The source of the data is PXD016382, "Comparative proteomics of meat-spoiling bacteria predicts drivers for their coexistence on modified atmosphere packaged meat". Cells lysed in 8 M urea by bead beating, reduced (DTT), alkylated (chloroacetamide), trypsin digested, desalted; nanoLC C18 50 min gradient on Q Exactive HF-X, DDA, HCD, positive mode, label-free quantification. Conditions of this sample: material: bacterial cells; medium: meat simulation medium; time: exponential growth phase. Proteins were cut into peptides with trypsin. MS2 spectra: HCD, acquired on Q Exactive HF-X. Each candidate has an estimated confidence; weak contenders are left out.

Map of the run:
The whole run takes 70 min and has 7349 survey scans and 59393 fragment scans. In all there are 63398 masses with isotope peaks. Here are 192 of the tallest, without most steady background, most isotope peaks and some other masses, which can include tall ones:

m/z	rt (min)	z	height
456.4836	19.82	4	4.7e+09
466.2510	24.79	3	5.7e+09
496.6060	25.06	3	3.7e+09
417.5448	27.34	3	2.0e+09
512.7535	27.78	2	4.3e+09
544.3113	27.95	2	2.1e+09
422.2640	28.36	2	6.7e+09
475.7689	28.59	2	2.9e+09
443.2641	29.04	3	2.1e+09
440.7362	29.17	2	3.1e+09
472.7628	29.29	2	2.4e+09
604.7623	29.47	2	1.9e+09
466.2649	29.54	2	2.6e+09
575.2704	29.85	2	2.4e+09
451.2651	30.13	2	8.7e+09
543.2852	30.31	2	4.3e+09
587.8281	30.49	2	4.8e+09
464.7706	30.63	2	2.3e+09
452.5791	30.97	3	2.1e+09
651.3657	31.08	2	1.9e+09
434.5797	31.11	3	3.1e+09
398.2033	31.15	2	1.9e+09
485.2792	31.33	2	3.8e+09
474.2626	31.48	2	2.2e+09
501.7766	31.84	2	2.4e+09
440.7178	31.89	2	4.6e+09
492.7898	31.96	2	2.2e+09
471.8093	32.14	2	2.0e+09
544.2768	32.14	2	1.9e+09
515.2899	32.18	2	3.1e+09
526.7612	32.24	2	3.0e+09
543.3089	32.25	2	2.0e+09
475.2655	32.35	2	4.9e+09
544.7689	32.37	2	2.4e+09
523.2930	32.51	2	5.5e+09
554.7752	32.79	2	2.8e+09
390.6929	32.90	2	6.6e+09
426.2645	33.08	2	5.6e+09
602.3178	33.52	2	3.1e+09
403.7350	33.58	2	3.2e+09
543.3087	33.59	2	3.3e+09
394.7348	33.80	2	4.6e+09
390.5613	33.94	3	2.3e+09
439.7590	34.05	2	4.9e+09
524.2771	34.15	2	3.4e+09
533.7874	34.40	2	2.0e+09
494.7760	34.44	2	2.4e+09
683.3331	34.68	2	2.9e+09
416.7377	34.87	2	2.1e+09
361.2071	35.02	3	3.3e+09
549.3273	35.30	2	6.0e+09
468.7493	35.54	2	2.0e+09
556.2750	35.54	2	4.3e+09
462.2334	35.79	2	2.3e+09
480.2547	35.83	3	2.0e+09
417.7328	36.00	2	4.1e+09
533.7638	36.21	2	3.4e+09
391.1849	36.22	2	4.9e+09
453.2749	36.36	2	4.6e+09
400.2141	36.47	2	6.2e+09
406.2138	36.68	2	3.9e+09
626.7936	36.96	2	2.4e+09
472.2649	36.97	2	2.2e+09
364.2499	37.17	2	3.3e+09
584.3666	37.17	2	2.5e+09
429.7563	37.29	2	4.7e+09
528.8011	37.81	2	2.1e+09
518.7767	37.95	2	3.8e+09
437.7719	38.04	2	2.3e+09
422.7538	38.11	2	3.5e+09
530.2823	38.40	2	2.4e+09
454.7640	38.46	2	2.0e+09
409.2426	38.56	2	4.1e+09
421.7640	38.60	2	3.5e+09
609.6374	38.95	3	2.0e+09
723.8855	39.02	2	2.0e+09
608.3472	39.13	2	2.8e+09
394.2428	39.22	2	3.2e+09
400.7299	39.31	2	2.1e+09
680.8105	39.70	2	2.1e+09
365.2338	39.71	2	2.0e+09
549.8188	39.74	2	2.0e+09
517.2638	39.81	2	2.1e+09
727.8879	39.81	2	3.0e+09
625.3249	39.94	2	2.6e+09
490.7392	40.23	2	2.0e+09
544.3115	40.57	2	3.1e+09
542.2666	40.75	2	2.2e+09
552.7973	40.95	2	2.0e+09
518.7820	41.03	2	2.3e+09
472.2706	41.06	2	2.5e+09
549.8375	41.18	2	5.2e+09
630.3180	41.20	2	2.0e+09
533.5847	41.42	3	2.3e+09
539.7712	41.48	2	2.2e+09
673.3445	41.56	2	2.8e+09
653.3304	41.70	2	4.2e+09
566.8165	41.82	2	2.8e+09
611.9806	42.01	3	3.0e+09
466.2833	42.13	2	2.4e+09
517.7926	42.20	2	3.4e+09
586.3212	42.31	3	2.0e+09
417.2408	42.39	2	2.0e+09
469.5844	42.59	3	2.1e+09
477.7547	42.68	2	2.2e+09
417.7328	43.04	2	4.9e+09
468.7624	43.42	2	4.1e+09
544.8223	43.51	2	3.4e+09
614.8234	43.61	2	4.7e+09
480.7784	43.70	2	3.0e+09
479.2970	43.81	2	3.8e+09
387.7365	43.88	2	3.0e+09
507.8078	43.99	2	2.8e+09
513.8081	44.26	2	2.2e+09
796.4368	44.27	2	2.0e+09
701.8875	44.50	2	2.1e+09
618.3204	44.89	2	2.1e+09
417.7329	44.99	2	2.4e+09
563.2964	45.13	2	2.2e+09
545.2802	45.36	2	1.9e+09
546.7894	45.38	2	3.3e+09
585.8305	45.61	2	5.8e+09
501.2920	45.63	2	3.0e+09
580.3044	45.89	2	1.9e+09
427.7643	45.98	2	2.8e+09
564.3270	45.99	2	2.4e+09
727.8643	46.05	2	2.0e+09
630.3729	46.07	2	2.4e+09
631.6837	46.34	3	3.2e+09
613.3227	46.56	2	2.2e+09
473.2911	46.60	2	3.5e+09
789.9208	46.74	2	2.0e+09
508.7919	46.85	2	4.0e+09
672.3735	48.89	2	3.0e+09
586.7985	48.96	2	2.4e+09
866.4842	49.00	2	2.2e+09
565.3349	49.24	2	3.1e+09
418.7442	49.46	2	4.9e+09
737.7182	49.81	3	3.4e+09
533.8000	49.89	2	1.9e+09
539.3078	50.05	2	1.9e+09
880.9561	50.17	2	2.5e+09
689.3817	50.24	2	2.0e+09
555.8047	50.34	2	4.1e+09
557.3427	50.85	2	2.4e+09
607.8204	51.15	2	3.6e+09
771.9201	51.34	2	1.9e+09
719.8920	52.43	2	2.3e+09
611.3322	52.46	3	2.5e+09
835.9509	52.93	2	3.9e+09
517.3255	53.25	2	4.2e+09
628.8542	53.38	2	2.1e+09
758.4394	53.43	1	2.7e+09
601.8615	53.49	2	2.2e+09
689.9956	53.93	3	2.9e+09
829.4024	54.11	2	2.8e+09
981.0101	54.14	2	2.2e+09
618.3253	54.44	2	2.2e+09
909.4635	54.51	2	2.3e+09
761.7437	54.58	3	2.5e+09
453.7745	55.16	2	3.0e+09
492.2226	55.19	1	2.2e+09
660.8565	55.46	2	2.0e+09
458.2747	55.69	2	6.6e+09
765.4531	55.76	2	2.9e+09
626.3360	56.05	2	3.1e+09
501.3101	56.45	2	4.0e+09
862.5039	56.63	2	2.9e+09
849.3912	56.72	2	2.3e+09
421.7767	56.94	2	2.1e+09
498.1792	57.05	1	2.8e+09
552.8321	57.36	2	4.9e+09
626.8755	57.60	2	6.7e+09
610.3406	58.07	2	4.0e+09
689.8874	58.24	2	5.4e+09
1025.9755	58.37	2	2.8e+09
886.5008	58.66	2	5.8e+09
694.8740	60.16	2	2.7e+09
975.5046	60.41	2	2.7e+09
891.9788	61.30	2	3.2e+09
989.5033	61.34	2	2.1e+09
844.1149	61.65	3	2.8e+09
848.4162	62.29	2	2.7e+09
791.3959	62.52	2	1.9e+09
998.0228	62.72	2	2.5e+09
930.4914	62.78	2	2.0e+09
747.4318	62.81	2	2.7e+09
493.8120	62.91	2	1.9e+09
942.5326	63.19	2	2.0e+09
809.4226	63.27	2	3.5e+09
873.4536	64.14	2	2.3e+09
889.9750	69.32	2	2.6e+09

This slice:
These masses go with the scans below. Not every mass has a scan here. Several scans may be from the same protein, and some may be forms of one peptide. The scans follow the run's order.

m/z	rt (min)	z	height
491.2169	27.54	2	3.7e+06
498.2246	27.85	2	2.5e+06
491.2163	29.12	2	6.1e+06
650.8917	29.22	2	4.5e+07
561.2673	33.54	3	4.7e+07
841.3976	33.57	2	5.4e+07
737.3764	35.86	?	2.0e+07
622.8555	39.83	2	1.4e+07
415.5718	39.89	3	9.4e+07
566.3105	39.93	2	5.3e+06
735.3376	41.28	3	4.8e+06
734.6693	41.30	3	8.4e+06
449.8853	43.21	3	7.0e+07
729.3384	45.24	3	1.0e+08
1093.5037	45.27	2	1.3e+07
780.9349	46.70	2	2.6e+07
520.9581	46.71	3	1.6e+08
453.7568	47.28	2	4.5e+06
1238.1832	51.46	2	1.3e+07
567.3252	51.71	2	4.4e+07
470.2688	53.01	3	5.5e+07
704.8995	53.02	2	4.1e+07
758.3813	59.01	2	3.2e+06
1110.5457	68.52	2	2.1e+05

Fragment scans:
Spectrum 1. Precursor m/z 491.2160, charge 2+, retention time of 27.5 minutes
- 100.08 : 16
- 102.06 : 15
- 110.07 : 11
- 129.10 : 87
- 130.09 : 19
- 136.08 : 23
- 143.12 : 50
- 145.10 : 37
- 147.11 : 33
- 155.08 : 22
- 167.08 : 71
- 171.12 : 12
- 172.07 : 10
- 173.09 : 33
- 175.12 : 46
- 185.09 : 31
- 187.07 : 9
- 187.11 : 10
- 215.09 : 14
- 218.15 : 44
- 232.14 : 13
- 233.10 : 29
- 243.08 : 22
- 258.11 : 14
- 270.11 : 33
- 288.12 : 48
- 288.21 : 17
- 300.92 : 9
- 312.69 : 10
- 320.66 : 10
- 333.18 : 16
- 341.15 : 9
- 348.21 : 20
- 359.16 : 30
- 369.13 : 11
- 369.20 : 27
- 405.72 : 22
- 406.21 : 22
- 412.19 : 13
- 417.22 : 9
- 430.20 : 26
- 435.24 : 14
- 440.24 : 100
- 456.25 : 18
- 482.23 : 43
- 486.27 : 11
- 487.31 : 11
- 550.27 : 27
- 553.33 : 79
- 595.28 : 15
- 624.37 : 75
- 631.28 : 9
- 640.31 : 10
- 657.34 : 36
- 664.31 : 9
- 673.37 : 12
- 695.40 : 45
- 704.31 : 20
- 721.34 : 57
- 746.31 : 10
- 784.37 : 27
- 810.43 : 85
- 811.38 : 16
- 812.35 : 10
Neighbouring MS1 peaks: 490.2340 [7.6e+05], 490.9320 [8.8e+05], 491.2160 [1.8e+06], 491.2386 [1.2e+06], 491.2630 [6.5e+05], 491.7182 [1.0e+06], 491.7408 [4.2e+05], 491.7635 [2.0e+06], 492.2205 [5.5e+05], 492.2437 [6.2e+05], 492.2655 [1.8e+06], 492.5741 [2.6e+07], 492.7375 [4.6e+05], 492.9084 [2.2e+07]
Fragment ions: y1 +R 175.12; y2 +I 288.21; y3 +M[Oxidation] 435.24; y4 +D 550.27; y5 +N 664.31; y6 +G 721.34; y4-CH4SO 486.27; y6-CH4SO 657.34; y6-NH3 704.31; b2-H2O 243.08; a1 102.06; a2 233.10
Sequence: EMGNDM[Oxidation]IR
Estimated probability: 0.90

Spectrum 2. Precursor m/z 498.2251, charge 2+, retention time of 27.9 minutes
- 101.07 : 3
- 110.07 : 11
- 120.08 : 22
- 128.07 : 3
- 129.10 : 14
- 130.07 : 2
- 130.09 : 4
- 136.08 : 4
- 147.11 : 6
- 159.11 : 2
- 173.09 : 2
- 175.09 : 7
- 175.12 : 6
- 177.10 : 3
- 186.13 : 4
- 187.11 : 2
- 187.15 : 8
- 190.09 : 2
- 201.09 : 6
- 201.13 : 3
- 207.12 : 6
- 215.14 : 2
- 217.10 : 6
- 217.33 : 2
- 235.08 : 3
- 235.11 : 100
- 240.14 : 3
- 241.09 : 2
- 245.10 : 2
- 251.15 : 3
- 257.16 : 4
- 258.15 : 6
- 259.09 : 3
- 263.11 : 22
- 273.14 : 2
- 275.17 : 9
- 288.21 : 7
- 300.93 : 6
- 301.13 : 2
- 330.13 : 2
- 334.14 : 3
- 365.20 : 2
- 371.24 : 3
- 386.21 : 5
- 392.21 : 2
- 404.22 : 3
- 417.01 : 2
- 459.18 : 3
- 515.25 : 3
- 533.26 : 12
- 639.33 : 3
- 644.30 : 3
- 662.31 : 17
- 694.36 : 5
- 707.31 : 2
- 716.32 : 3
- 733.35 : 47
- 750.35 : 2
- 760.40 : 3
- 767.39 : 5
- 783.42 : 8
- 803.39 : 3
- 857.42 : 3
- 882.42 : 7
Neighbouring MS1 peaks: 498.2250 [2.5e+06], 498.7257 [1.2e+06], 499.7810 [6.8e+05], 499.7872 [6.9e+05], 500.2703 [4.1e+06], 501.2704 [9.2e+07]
Fragment ions: y1 +K 147.11; y2 +Q 275.17; y3 +E 404.22; y4 +E 533.26; y5 +E 662.31; y6 +A 733.35; b2 +DF 263.11; b3 +A 334.14; y1-H2O 129.10; y1-NH3 130.09; y2-H2O 257.16; y2-NH3 258.15; y3-H2O 386.21; y4-H2O 515.25; y5-H2O 644.30; y6-NH3 716.32; b2-H2O 245.10; a2 235.11; AE-CO internal 173.09; AE internal 201.09; EE-H2O internal 241.09; EE internal 259.09; AEE internal 330.13; AEEE internal 459.18; imm. Q 101.07; imm. F 120.08
Sequence: DFAEEEQK
Estimated probability: 0.99

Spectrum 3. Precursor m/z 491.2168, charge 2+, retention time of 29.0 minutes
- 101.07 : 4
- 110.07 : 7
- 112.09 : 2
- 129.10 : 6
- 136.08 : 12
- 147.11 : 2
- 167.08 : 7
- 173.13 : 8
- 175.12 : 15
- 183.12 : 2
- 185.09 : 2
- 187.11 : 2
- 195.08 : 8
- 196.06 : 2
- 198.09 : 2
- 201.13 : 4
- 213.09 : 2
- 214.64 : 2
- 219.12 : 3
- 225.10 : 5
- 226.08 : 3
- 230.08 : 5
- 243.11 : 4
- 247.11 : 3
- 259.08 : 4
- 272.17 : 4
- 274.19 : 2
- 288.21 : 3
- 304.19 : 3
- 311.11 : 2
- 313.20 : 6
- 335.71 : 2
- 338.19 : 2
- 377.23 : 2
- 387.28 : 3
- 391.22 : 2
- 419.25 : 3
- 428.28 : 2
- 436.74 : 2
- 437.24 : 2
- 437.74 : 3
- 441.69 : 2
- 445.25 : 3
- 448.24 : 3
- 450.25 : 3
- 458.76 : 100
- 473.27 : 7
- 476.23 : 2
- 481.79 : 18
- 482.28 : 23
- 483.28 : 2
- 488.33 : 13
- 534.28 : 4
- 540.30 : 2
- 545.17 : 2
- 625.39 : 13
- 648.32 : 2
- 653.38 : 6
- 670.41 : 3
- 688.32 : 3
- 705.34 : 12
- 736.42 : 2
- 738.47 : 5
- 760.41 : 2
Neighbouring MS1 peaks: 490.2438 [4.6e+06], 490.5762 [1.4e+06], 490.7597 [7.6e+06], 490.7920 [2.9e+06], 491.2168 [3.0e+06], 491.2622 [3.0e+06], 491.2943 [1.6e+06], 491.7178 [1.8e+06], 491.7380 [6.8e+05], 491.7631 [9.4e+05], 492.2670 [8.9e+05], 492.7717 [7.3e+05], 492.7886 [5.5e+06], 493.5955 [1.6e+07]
Fragment ions: y1 +R 175.12; y2 +I 288.21; y3 +M 419.25; y4 +D 534.28; y5 +N 648.32; y6 +G 705.34; y6-NH3 688.32; b2-CH4SO 213.09; b2-H2O 259.08; b5-H2O 545.17; imm. R-NH3 112.09
Sequence: EM[Oxidation]GNDMIR
Estimated probability: 0.90
Probably mixed in: QNIHTIVR [z=2] - b2 243.11; y2 274.19; y3 387.28; y4 488.33; y5 625.39; y6 738.47

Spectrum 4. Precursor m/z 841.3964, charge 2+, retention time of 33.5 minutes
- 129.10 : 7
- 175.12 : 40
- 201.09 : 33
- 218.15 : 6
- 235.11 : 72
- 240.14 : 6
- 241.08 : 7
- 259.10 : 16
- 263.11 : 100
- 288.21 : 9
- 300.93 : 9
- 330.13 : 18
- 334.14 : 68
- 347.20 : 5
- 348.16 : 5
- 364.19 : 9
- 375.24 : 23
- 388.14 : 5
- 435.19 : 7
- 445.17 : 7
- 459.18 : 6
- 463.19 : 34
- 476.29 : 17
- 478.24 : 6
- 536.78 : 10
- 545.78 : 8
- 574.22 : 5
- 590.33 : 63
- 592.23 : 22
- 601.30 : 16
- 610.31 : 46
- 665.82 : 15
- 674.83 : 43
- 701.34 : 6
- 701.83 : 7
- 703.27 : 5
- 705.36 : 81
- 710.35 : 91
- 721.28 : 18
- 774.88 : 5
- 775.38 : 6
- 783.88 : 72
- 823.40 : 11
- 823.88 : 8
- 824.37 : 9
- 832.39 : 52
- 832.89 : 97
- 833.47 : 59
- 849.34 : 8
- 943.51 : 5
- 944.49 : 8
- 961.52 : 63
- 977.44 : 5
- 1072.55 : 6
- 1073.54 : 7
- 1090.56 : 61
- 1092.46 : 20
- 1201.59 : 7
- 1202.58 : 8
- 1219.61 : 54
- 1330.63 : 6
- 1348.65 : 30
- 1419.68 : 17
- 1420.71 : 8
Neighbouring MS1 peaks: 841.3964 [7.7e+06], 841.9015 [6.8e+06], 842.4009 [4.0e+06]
Compared with scan 2, this peptide measures about 686.34 Da heavier. Recurring here: that scan's b2 and b3. Moved by the same mass: scan 2's y1 to 833.47 (y7 here), y2 to 961.52 (y8 here), y3 to 1090.56 (y9 here), y4 to 1219.61 (y10 here), y5 to 1348.65 (y11 here).
Fragment ions: y1 +R 175.12; y2 +L 288.21; y3 +S 375.24; y4 +T 476.29; y5 +N 590.33; y6 +D 705.36; y7 +K 833.47; y8 +Q 961.52; y9 +E 1090.56; y9^2 545.78; y10 +E 1219.61; y10^2 610.31; y11 +E 1348.65; y11^2 674.83; y12 +A 1419.68; y12^2 710.35; y13^2 +F 783.88; b2 +DF 263.11; b3 +A 334.14; b4 +E 463.19; b5 +E 592.23; b6 +E 721.28; b7 +Q 849.34; b8 +K 977.44; b9 +D 1092.46; y8-H2O 943.51; y8-NH3 944.49; y9-H2O 1072.55; y9-NH3 1073.54; y9-H2O^2 536.78; y10-H2O 1201.59; y10-NH3 1202.58; y10-H2O^2 601.30; y11-H2O 1330.63; y11-H2O^2 665.82; y12-H2O^2 701.34; y12-NH3^2 701.83; y13-H2O^2 774.88; y13-NH3^2 775.38; b5-H2O 574.22; b6-H2O 703.27; a2 235.11; a4 435.19; p-H2O^2 832.39; p-NH3^2 832.89; AE internal 201.09; EE-H2O internal 241.08; EE internal 259.10; AEE internal 330.13; FAE internal 348.16; EEE internal 388.14; AEEE internal 459.18
Sequence: DFAEEEQKDNTSLR
Estimated probability: 0.99

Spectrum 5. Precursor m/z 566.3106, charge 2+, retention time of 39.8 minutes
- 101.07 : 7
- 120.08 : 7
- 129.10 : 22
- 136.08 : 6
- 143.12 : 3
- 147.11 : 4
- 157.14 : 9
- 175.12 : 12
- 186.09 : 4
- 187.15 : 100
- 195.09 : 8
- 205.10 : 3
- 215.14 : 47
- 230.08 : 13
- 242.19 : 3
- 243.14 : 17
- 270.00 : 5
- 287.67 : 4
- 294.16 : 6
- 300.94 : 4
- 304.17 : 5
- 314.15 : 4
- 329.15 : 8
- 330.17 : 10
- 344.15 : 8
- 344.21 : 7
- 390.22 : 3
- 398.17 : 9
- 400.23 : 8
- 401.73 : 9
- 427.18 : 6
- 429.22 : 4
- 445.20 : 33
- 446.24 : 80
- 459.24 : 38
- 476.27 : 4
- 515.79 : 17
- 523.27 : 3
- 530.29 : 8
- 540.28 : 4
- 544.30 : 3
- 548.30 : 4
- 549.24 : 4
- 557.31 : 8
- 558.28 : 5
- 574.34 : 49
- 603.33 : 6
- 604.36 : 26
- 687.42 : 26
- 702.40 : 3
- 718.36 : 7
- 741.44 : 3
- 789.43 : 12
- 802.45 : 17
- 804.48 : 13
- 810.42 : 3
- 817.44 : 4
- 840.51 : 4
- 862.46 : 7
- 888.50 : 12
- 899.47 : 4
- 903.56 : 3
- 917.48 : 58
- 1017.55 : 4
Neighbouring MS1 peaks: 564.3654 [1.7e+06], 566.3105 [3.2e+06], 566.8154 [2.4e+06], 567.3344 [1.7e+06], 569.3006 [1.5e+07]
Fragment ions: y1 +R 175.12; y4 +PSS 446.24; y5 +K 574.34; y5^2 287.67; y6 +I 687.42; y6^2 344.21; y7 +D 802.45; y7^2 401.73; y8 +D 917.48; y8^2 459.24; y9^2 +L 515.79; b2 +TL 215.14; b3 +D 330.17; b4 +D 445.20; b5 +I 558.28; y4-NH3 429.22; y8-H2O 899.47; b4-H2O 427.18; a2 187.15; a5 530.29; p-H2O^2 557.31; IK internal 242.19; LDD internal 344.15
Sequence: TLDDIKPSSR
Estimated probability: 0.99

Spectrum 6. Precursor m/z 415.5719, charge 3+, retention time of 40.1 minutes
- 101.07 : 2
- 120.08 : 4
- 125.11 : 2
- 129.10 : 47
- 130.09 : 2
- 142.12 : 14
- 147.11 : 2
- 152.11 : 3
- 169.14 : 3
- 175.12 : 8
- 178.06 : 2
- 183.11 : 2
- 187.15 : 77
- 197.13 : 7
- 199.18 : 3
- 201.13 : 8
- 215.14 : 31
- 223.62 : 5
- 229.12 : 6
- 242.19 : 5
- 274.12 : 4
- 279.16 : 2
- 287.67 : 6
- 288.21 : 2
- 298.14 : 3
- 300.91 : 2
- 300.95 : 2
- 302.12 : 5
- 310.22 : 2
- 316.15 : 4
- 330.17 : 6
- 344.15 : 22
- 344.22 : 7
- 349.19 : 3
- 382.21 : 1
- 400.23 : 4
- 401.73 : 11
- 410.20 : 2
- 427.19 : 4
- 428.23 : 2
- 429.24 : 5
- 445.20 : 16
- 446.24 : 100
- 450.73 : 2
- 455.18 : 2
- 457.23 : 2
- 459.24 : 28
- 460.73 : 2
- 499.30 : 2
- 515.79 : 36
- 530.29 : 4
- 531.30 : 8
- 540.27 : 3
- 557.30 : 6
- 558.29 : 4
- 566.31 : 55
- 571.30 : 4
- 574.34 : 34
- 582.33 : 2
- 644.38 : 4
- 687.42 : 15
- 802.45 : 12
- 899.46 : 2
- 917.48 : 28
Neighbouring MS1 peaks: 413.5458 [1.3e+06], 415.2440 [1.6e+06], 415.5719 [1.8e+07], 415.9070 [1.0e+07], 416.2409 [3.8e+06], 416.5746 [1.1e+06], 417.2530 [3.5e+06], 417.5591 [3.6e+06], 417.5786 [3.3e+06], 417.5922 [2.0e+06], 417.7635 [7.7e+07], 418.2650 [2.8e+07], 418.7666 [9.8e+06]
Compared with scan 5, the neutral mass is about 113.09 Da heavier. Recurring here: that scan's y5^2, y6, y6^2, y7, y7^2, y8, y8^2 and y9^2. Moved by the same mass: scan 5's b4 to 558.29 (b5 here).
Fragment ions: y1 +R 175.12; y3 +SS 349.19; y4 +P 446.24; y4^2 223.62; y5 +K 574.34; y5^2 287.67; y6 +I 687.42; y6^2 344.22; y7 +D 802.45; y7^2 401.73; y8 +D 917.48; y8^2 459.24; y9^2 +L 515.79; y10^2 +T 566.31; b2 +IT 215.14; b5 +LDD 558.29; y4-H2O 428.23; y5-NH3^2 279.16; y8-NH3^2 450.73; b2-H2O 197.13; b3-H2O 310.22; b5-H2O 540.27; a2 187.15; a5 530.29; LD-CO internal 201.13; LD internal 229.12; IK internal 242.19; TLD internal 330.17; LDD internal 344.15; TLDD internal 445.20; LDDI internal 457.23
Sequence: ITLDDIKPSSR
Estimated probability: 0.99

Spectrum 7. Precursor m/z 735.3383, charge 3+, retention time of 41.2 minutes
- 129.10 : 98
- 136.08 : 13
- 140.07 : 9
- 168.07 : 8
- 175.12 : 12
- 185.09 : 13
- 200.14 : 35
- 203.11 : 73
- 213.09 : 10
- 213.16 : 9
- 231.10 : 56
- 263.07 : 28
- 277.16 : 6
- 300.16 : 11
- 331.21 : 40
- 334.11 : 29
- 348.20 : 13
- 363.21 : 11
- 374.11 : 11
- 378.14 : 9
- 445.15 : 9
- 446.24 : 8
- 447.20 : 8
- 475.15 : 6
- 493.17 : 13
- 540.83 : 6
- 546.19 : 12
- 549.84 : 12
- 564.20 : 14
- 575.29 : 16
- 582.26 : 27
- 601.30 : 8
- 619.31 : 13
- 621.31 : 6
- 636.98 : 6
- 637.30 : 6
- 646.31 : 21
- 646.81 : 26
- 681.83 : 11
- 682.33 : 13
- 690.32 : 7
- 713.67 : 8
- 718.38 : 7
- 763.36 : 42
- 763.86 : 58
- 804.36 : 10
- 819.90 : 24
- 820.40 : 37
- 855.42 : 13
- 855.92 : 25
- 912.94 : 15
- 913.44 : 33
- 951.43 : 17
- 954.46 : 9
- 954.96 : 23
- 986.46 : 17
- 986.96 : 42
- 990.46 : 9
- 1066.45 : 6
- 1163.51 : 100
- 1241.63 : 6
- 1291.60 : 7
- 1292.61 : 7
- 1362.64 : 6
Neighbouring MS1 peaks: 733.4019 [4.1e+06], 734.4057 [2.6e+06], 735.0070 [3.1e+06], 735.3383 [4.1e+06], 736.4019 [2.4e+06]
Fragment ions: y1 +R 175.12; y3 +GV 331.21; y4 +D 446.24; y5 +E 575.29; y7 +ND 804.36; y8 +F 951.43; y9 +D 1066.45; y10 +P 1163.51; y10^2 582.26; y11 +K 1291.60; y11^2 646.31; y12 +A 1362.64; y12^2 681.83; y13^2 +Y 763.36; y14^2 +I 819.90; y15^2 +A 855.42; y16^2 +D 912.94; y17^2 +M[Oxidation] 986.46; b2 +TE 231.10; b3 +M[Oxidation] 378.14; b4 +D 493.17; b5 +A 564.20; y11-H2O^2 637.30; y17-CH4SO^2 954.46; b2-H2O 213.09; b4-H2O 475.15; b5-H2O 546.19; a2 203.11; AK internal 200.14; M[Oxidation]D internal 263.07; IY internal 277.16; DAI internal 300.16; M[Oxidation]DA internal 334.11; AIY internal 348.20; YAK internal 363.21; M[Oxidation]DAI internal 447.20; imm. Y 136.08; y11^2+i 646.81; y12^2+i 682.33; y13^2+i 763.86; y14^2+i 820.40; y15^2+i 855.92; y16^2+i 913.44; y17-CH4SO^2+i 954.96; y17^2+i 986.96; y11+i 1292.61
Sequence: TEM[Oxidation]DAIYAKPDFNDEDGVR as its M+2 isotope
Estimated probability: 0.99

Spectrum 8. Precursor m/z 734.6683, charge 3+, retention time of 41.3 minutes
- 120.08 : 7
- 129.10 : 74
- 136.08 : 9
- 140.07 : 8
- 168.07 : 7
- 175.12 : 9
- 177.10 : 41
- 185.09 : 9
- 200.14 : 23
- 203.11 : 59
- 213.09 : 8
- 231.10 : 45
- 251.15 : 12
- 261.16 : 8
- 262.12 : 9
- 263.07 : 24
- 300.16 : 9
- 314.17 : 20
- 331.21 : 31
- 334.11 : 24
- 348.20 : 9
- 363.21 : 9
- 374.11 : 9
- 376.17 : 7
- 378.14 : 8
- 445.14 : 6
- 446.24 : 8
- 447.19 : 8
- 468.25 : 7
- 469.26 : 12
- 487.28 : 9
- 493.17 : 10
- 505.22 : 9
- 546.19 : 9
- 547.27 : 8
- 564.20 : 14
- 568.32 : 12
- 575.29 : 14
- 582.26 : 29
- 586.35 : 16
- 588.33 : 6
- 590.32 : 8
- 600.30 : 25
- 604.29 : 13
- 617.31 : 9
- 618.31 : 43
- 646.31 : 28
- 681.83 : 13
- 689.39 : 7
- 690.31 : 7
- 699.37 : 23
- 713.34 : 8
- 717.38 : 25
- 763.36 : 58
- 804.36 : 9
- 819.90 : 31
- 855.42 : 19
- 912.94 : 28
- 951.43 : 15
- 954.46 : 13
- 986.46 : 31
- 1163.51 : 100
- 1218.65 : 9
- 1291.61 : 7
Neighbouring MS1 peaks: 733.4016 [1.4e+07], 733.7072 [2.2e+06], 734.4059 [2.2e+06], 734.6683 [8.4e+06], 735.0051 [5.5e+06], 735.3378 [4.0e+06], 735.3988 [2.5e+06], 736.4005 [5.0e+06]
Fragment ions: y1 +R 175.12; y3 +GV 331.21; y4 +D 446.24; y5 +E 575.29; y6 +D 690.31; y7 +N 804.36; y8 +F 951.43; y10 +PD 1163.51; y10^2 582.26; y11 +K 1291.61; y11^2 646.31; y12^2 +A 681.83; y13^2 +Y 763.36; y14^2 +I 819.90; y15^2 +A 855.42; y16^2 +D 912.94; y17^2 +M[Oxidation] 986.46; b2 +TE 231.10; b3 +M[Oxidation] 378.14; b4 +D 493.17; b5 +A 564.20; y17-CH4SO^2 954.46; b2-H2O 213.09; b5-H2O 546.19; a2 203.11; p-CH4SO^3 713.34; AK internal 200.14; FN internal 262.12; M[Oxidation]D internal 263.07; DAI internal 300.16; M[Oxidation]DA internal 334.11; AIY internal 348.20; YAK internal 363.21; M[Oxidation]DAI internal 447.19; imm. F 120.08; imm. Y 136.08
Sequence: TEM[Oxidation]DAIYAKPDFNDEDGVR
Estimated probability: 0.99

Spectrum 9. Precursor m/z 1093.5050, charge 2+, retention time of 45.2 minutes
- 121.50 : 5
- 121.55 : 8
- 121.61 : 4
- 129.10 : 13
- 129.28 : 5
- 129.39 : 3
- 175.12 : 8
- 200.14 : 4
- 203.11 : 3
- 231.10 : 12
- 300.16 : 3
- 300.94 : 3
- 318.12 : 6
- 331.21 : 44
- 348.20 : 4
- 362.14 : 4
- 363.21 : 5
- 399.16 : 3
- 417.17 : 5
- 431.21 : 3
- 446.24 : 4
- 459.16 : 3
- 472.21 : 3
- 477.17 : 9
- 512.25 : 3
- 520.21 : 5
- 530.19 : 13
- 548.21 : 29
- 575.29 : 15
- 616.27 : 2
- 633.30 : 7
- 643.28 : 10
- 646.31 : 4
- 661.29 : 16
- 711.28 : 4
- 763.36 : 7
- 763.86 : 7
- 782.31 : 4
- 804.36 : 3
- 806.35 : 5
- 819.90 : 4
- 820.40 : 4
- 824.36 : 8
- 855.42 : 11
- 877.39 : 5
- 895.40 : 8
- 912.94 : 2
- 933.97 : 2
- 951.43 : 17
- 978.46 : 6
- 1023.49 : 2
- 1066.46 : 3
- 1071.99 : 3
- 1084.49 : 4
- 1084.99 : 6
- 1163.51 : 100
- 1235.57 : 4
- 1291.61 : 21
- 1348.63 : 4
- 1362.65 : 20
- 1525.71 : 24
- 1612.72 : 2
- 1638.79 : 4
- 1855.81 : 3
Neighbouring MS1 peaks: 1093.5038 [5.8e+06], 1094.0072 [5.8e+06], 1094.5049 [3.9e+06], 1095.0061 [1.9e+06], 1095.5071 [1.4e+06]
Compared with scan 8, the neutral mass is about 15.99 Da lighter. Shared peaks include scan 8's y8, y10, y11, y11^2, y13^2, y14^2, y15^2 and y16^2. Shifted by that mass, divided by the ion's charge: scan 8's b3 to 362.14, b4 to 477.17, b5 to 548.21, y17^2 to 978.46.
Fragment ions: y1 +R 175.12; y3 +GV 331.21; y4 +D 446.24; y5 +E 575.29; y7 +ND 804.36; y8 +F 951.43; y9 +D 1066.46; y10 +P 1163.51; y11 +K 1291.61; y11^2 646.31; y12 +A 1362.65; y13 +Y 1525.71; y13^2 763.36; y14 +I 1638.79; y14^2 819.90; y15^2 +A 855.42; y16^2 +D 912.94; y17^2 +M 978.46; b2 +TE 231.10; b3 +M 362.14; b4 +D 477.17; b5 +A 548.21; b6 +I 661.29; b7 +Y 824.36; b8 +A 895.40; b9 +K 1023.49; b9^2 512.25; b11 +PD 1235.57; b16 1855.81; b4-H2O 459.16; b6-H2O 643.28; b8-H2O 877.39; a2 203.11; a5 520.21; a6 633.30; p-H2O^2 1084.49; p-NH3^2 1084.99; AK internal 200.14; DAI internal 300.16; MDA internal 318.12; AIY internal 348.20; YAK internal 363.21; y13^2+i 763.86; y14^2+i 820.40
Sequence: TEMDAIYAKPDFNDEDGVR
Estimated probability: 0.99

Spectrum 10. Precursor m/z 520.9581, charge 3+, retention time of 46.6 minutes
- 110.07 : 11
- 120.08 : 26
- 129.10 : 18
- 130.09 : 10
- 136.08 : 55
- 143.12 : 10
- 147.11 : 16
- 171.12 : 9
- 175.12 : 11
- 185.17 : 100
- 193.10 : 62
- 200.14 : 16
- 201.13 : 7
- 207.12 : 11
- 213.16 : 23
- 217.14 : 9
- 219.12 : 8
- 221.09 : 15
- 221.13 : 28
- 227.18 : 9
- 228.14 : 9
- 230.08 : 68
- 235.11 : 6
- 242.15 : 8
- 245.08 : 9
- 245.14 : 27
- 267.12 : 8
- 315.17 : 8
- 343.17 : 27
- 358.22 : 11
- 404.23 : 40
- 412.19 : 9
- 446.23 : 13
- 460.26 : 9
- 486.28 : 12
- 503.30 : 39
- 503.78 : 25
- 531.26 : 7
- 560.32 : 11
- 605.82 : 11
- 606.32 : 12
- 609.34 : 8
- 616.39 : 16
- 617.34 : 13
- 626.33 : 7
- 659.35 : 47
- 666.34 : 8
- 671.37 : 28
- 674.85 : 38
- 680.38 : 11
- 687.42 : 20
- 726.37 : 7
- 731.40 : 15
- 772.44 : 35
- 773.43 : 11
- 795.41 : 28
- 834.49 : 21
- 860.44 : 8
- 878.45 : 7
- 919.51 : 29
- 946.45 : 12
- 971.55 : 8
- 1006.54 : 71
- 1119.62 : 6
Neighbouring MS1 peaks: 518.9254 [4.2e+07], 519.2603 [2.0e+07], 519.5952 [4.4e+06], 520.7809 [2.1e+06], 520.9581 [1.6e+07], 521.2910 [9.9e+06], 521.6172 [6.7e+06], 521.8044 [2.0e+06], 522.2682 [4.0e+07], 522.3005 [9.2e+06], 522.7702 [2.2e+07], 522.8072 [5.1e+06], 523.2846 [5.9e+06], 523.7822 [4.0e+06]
Fragment ions: y1 +K 147.11; y4 +PSD 446.23; y6 +GR 659.35; y7 +I 772.44; y8 +F 919.51; y8^2 460.26; y9 +S 1006.54; y9^2 503.78; y11^2 +NI 617.34; y12^2 +D 674.85; y13^2 +L 731.40; b2 +VL 213.16; y1-H2O 129.10; y1-NH3 130.09; y12-NH3^2 666.34; a2 185.17; NIS internal 315.17; LDN internal 343.17; imm. F 120.08
Sequence: VLDNISFIGRPSDK
Estimated probability: 0.99
Probably mixed in: GYLQEHFAIVGTAR [z=3] - y1 175.12; b2 221.09; y4 404.23; y5 503.30; y6 616.39; y7 687.42; y8 834.49; b8 946.45; y9 971.55

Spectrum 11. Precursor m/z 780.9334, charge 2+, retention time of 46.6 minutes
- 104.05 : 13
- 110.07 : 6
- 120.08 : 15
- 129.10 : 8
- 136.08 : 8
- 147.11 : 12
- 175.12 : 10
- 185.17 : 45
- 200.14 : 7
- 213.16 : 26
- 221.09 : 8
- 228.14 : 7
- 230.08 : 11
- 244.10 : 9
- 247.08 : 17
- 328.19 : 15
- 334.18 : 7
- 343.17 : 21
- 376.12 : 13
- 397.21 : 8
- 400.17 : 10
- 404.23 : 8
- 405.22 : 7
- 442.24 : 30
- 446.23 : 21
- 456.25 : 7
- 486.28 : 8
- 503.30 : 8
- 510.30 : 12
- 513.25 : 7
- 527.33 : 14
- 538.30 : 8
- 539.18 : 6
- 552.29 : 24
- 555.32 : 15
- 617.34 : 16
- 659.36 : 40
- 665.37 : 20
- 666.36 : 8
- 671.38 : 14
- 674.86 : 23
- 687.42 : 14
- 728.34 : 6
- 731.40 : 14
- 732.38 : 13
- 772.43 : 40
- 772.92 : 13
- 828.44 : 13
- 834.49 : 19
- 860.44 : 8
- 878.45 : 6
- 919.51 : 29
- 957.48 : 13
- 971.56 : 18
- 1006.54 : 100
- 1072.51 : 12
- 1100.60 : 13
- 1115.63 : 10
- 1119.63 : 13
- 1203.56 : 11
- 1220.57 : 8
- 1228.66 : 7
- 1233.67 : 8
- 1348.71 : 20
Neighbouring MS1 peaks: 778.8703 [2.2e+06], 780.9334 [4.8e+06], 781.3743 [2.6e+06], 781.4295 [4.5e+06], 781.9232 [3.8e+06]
The same neutral mass as scan 10, in a different charge state and at about the same time. The peaks in common include that scan's y1, y4, y6, y8, y9, y11^2, y12^2 and y13^2.
Fragment ions: y1 +K 147.11; y4 +PSD 446.23; y6 +GR 659.36; y8 +FI 919.51; y9 +S 1006.54; y10 +I 1119.63; y11 +N 1233.67; y11^2 617.34; y12 +D 1348.71; y12^2 674.86; y13^2 +L 731.40; b2 +VL 213.16; b3 +D 328.19; b4 +N 442.24; b5 +I 555.32; b10 1115.63; y1-H2O 129.10; b5-NH3 538.30; a2 185.17; a5 527.33; NI-CO internal 200.14; NI internal 228.14; DN internal 230.08; LDN internal 343.17; SFIG internal 405.22; LDNI internal 456.25; imm. F 120.08
Sequence: VLDNISFIGRPSDK
Estimated probability: 0.99
Probably mixed in: GYLQEHFAIVGTAR [z=2] - y1 175.12; b2 221.09; b3 334.18; y4 404.23; y5 503.30; y7 687.42; b6 728.34; y8 834.49; y9 971.56; y10 1100.60; y11 1228.66

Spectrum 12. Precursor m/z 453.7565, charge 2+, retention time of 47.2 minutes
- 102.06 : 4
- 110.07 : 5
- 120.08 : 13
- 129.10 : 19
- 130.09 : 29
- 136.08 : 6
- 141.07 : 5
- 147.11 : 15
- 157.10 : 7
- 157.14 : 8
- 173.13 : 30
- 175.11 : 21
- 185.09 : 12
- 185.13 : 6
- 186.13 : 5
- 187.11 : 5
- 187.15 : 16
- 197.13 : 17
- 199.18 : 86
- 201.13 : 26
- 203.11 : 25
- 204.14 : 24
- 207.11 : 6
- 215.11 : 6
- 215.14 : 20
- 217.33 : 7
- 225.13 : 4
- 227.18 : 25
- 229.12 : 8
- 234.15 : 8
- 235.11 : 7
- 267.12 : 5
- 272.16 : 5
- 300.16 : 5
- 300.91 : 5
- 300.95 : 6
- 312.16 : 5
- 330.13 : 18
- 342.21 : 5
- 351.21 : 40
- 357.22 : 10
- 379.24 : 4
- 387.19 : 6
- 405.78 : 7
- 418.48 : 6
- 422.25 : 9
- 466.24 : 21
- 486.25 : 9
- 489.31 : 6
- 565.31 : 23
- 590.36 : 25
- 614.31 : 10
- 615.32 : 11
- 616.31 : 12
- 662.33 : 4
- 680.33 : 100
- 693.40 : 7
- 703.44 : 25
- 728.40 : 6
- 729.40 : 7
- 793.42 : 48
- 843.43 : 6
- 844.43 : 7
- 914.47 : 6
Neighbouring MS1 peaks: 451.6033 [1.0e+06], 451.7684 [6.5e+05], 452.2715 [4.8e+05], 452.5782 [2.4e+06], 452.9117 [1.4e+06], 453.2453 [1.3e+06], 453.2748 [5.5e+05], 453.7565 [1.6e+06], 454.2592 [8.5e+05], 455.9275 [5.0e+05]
Fragment ions: y1 +K 147.11; y2 +G 204.14; y3 +F 351.21; y4 +D 466.24; y5 +V 565.31; y6 +D 680.33; y7 +L 793.42; b2 +IL 227.18; b3 +D 342.21; y1-H2O 129.10; y1-NH3 130.09; y2-H2O 186.13; y2-NH3 187.11; y6-H2O 662.33; a2 199.18; LD-CO internal 201.13; DV internal 215.11; LD internal 229.12; DVD internal 330.13; imm. F 120.08
Sequence: ILDVDFGK
Estimated probability: 0.98

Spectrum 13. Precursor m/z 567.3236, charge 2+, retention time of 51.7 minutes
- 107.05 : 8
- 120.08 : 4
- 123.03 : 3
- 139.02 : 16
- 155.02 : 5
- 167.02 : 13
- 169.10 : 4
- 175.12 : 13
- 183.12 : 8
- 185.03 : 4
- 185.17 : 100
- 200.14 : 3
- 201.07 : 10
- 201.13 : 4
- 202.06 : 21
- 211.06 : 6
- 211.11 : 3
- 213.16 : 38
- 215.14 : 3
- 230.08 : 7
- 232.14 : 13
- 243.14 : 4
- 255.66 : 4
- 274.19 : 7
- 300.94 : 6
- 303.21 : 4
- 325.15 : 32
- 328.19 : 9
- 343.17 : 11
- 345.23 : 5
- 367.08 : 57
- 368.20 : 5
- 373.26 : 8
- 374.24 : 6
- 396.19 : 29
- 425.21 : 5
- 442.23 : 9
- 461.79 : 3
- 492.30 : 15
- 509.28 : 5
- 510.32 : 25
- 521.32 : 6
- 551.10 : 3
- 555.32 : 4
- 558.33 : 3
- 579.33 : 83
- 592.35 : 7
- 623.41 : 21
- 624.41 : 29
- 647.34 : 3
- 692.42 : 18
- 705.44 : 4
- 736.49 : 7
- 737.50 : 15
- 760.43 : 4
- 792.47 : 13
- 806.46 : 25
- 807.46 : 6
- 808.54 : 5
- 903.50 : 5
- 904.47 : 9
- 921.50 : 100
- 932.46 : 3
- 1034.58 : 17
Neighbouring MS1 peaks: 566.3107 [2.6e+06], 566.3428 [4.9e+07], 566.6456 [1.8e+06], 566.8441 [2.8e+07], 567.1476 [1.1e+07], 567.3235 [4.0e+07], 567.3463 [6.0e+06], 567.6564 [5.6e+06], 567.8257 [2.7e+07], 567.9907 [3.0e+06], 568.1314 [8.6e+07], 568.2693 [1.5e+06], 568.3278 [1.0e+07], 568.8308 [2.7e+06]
Compared with scan 11, this peptide measures about 427.22 Da lighter. The peaks in common include scan 11's b2, b3, b4 and b5. Shifted by that mass: scan 11's y6 to 232.14 (y2 here), y8 to 492.30 (y4 here), y9 to 579.33 (y5 here), y10 to 692.42 (y6 here), y11 to 806.46 (y7 here).
Fragment ions: y1 +R 175.12; y2 +G 232.14; y3 +I 345.23; y4 +F 492.30; y5 +S 579.33; y6 +I 692.42; y7 +N 806.46; y8 +D 921.50; y9 +L 1034.58; b2 +VL 213.16; b3 +D 328.19; b4 +N 442.23; b5 +I 555.32; y8-NH3 904.47; y9-NH3^2 509.28; b4-NH3 425.21; a2 185.17; IS-H2O internal 183.12; IS internal 201.13; DN internal 230.08; LDN internal 343.17; imm. F 120.08
Sequence: VLDNISFIGR
Estimated probability: 0.99

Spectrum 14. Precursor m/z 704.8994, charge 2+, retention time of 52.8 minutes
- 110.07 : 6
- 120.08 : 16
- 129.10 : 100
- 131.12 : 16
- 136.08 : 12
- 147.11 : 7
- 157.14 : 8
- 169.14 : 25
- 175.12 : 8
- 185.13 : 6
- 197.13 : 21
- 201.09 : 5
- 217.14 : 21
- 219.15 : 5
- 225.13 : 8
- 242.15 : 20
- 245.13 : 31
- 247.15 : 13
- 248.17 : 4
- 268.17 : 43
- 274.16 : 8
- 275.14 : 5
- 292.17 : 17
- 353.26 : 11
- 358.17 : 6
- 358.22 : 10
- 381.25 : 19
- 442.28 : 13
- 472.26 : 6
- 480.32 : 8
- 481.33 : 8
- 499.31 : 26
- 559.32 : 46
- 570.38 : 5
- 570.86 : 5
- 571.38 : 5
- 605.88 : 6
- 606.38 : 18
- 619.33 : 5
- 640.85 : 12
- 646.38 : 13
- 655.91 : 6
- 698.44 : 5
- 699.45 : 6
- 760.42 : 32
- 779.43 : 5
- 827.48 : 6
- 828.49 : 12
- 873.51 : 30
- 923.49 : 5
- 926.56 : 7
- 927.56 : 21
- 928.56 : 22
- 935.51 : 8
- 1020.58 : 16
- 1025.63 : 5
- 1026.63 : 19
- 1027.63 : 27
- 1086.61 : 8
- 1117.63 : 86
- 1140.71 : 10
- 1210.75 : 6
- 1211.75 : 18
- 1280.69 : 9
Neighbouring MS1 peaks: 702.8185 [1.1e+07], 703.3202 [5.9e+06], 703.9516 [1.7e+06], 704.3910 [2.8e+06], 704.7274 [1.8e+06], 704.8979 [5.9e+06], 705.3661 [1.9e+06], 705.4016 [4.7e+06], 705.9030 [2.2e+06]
Fragment ions: y1 +R 175.12; y4 +PLN 499.31; y5 +F 646.38; y6 +N 760.42; y7 +I 873.51; y8 +F 1020.58; y9 +P 1117.63; y9^2 559.32; y10 +Y 1280.69; y10^2 640.85; b2 +KY 292.17; b2-H2O 274.16; b2-NH3 275.14; PFI internal 358.22; PFIN internal 472.26; PFINF internal 619.33; imm. F 120.08; imm. Y 136.08
Sequence: KYPFINFPLNR
Estimated probability: 0.99

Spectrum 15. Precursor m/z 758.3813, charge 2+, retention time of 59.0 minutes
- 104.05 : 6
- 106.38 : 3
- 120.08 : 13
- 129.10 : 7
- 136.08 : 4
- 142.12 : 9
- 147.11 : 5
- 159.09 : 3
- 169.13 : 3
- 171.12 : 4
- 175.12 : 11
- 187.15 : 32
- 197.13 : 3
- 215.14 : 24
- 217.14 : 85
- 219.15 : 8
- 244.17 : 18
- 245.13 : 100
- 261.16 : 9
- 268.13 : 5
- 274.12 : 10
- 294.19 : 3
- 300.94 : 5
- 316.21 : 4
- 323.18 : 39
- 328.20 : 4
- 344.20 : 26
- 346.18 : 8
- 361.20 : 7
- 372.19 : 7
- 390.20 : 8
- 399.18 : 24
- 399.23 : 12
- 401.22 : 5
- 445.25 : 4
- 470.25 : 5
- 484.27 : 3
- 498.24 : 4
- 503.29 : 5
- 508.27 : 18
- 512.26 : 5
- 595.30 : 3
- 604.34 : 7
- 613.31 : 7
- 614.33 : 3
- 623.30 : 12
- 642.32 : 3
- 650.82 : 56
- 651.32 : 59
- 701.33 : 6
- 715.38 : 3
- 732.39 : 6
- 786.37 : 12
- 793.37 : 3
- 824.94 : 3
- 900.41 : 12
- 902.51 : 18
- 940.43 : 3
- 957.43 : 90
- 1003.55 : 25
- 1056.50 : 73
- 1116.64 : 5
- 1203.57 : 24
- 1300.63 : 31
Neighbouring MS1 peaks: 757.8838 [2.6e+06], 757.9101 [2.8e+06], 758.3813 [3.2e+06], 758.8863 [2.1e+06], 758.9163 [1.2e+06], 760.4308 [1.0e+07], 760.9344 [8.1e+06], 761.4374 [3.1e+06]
Fragment ions: y1 +R 175.12; y2 +W 361.20; y3 +F 508.27; y4 +D 623.30; y5 +Y 786.37; y6 +N 900.41; y7 +G 957.43; y8 +V 1056.50; y9 +F 1203.57; y10 +P 1300.63; y10^2 650.82; y11^2 +T 701.33; b2 +IT 215.14; b2-H2O 197.13; b3-H2O 294.19; a2 187.15; PF-CO internal 217.14; PF internal 245.13; PFV internal 344.20; TPF internal 346.18; PFVG internal 401.22; TPFV internal 445.25; imm. F 120.08; imm. Y 136.08; imm. W 159.09; y10^2+i 651.32
Sequence: ITPFVGNYDFWR as its M+1 isotope
Estimated probability: 0.90

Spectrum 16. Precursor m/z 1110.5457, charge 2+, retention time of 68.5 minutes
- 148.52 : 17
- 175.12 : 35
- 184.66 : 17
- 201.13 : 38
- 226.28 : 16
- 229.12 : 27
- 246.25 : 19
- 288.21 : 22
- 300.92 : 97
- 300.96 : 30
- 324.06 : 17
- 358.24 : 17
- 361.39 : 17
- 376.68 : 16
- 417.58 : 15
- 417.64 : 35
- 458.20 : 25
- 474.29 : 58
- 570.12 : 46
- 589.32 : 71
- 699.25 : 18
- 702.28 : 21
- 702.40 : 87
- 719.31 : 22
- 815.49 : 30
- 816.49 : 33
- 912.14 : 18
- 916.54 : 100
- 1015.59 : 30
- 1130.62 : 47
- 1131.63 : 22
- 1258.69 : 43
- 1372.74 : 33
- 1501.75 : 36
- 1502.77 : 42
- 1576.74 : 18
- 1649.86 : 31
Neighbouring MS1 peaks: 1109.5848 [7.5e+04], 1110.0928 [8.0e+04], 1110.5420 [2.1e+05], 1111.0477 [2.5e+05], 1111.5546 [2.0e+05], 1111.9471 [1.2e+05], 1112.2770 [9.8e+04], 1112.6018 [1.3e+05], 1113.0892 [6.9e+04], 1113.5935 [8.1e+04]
Fragment ions: y1 +R 175.12; y2 +L 288.21; y3 +W 474.29; y4 +D 589.32; y5 +L 702.40; y6 +I 815.49; y7 +T 916.54; y10 +QDV 1258.69; y11 +N 1372.74; b2 +DL 229.12; b4 +ND 458.20; b6 +NF 719.31; b6-NH3 702.28; a2 201.13
Sequence: DLNDNFENQDVTILDWLR
Estimated probability: 0.99

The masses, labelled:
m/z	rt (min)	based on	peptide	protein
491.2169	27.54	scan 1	EMGNDM[Oxidation]IR	ABC transporter ATP-binding protein uup (A0A9Q3SY30)
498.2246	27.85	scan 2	DFAEEEQK	ABC transporter ATP-binding protein uup (A0A9Q3SY30)
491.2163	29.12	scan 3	EM[Oxidation]GNDMIR	ABC transporter ATP-binding protein uup (A0A9Q3SY30)
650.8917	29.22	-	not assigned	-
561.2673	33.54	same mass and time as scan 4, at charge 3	DFAEEEQKDNTSLR	ABC transporter ATP-binding protein uup (A0A9Q3SY30)
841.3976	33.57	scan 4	DFAEEEQKDNTSLR	ABC transporter ATP-binding protein uup (A0A9Q3SY30)
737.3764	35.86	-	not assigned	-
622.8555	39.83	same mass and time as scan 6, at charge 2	ITLDDIKPSSR	ABC transporter ATP-binding protein uup (A0A9Q3SY30)
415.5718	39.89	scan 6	ITLDDIKPSSR	ABC transporter ATP-binding protein uup (A0A9Q3SY30)
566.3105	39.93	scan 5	TLDDIKPSSR	ABC transporter ATP-binding protein uup (A0A9Q3SY30)
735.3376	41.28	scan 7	TEM[Oxidation]DAIYAKPDFNDEDGVR as its M+2 isotope	ABC transporter ATP-binding protein uup (A0A9Q3SY30)
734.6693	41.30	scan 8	TEM[Oxidation]DAIYAKPDFNDEDGVR	ABC transporter ATP-binding protein uup (A0A9Q3SY30)
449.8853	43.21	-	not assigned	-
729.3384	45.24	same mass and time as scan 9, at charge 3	TEMDAIYAKPDFNDEDGVR	ABC transporter ATP-binding protein uup (A0A9Q3SY30)
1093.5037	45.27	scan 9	TEMDAIYAKPDFNDEDGVR	ABC transporter ATP-binding protein uup (A0A9Q3SY30)
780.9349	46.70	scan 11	VLDNISFIGRPSDK	ABC transporter ATP-binding protein uup (A0A9Q3SY30)
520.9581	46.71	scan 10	VLDNISFIGRPSDK	ABC transporter ATP-binding protein uup (A0A9Q3SY30)
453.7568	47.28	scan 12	ILDVDFGK	ABC transporter ATP-binding protein uup (A0A9Q3SY30)
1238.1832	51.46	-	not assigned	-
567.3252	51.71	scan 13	VLDNISFIGR	ABC transporter ATP-binding protein uup (A0A9Q3SY30)
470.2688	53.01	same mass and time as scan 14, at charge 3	KYPFINFPLNR	ABC transporter ATP-binding protein uup (A0A9Q3SY30)
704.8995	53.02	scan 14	KYPFINFPLNR	ABC transporter ATP-binding protein uup (A0A9Q3SY30)
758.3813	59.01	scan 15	ITPFVGNYDFWR as its M+1 isotope	ABC transporter ATP-binding protein uup (A0A9Q3SY30)
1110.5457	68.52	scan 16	DLNDNFENQDVTILDWLR	ABC transporter ATP-binding protein uup (A0A9Q3SY30)

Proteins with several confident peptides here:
- Scans 1, 2, 3, 4, 5, 6, 7, 8, 9, 10, 11, 12, 13, 14, 15 and 16: 12 peptides of ABC transporter ATP-binding protein uup (C122C_1220, A0A9Q3SY30). These scans cover residues 97-115, 222-241, 292-321, 334-347 and 390-421 of its 540 residues.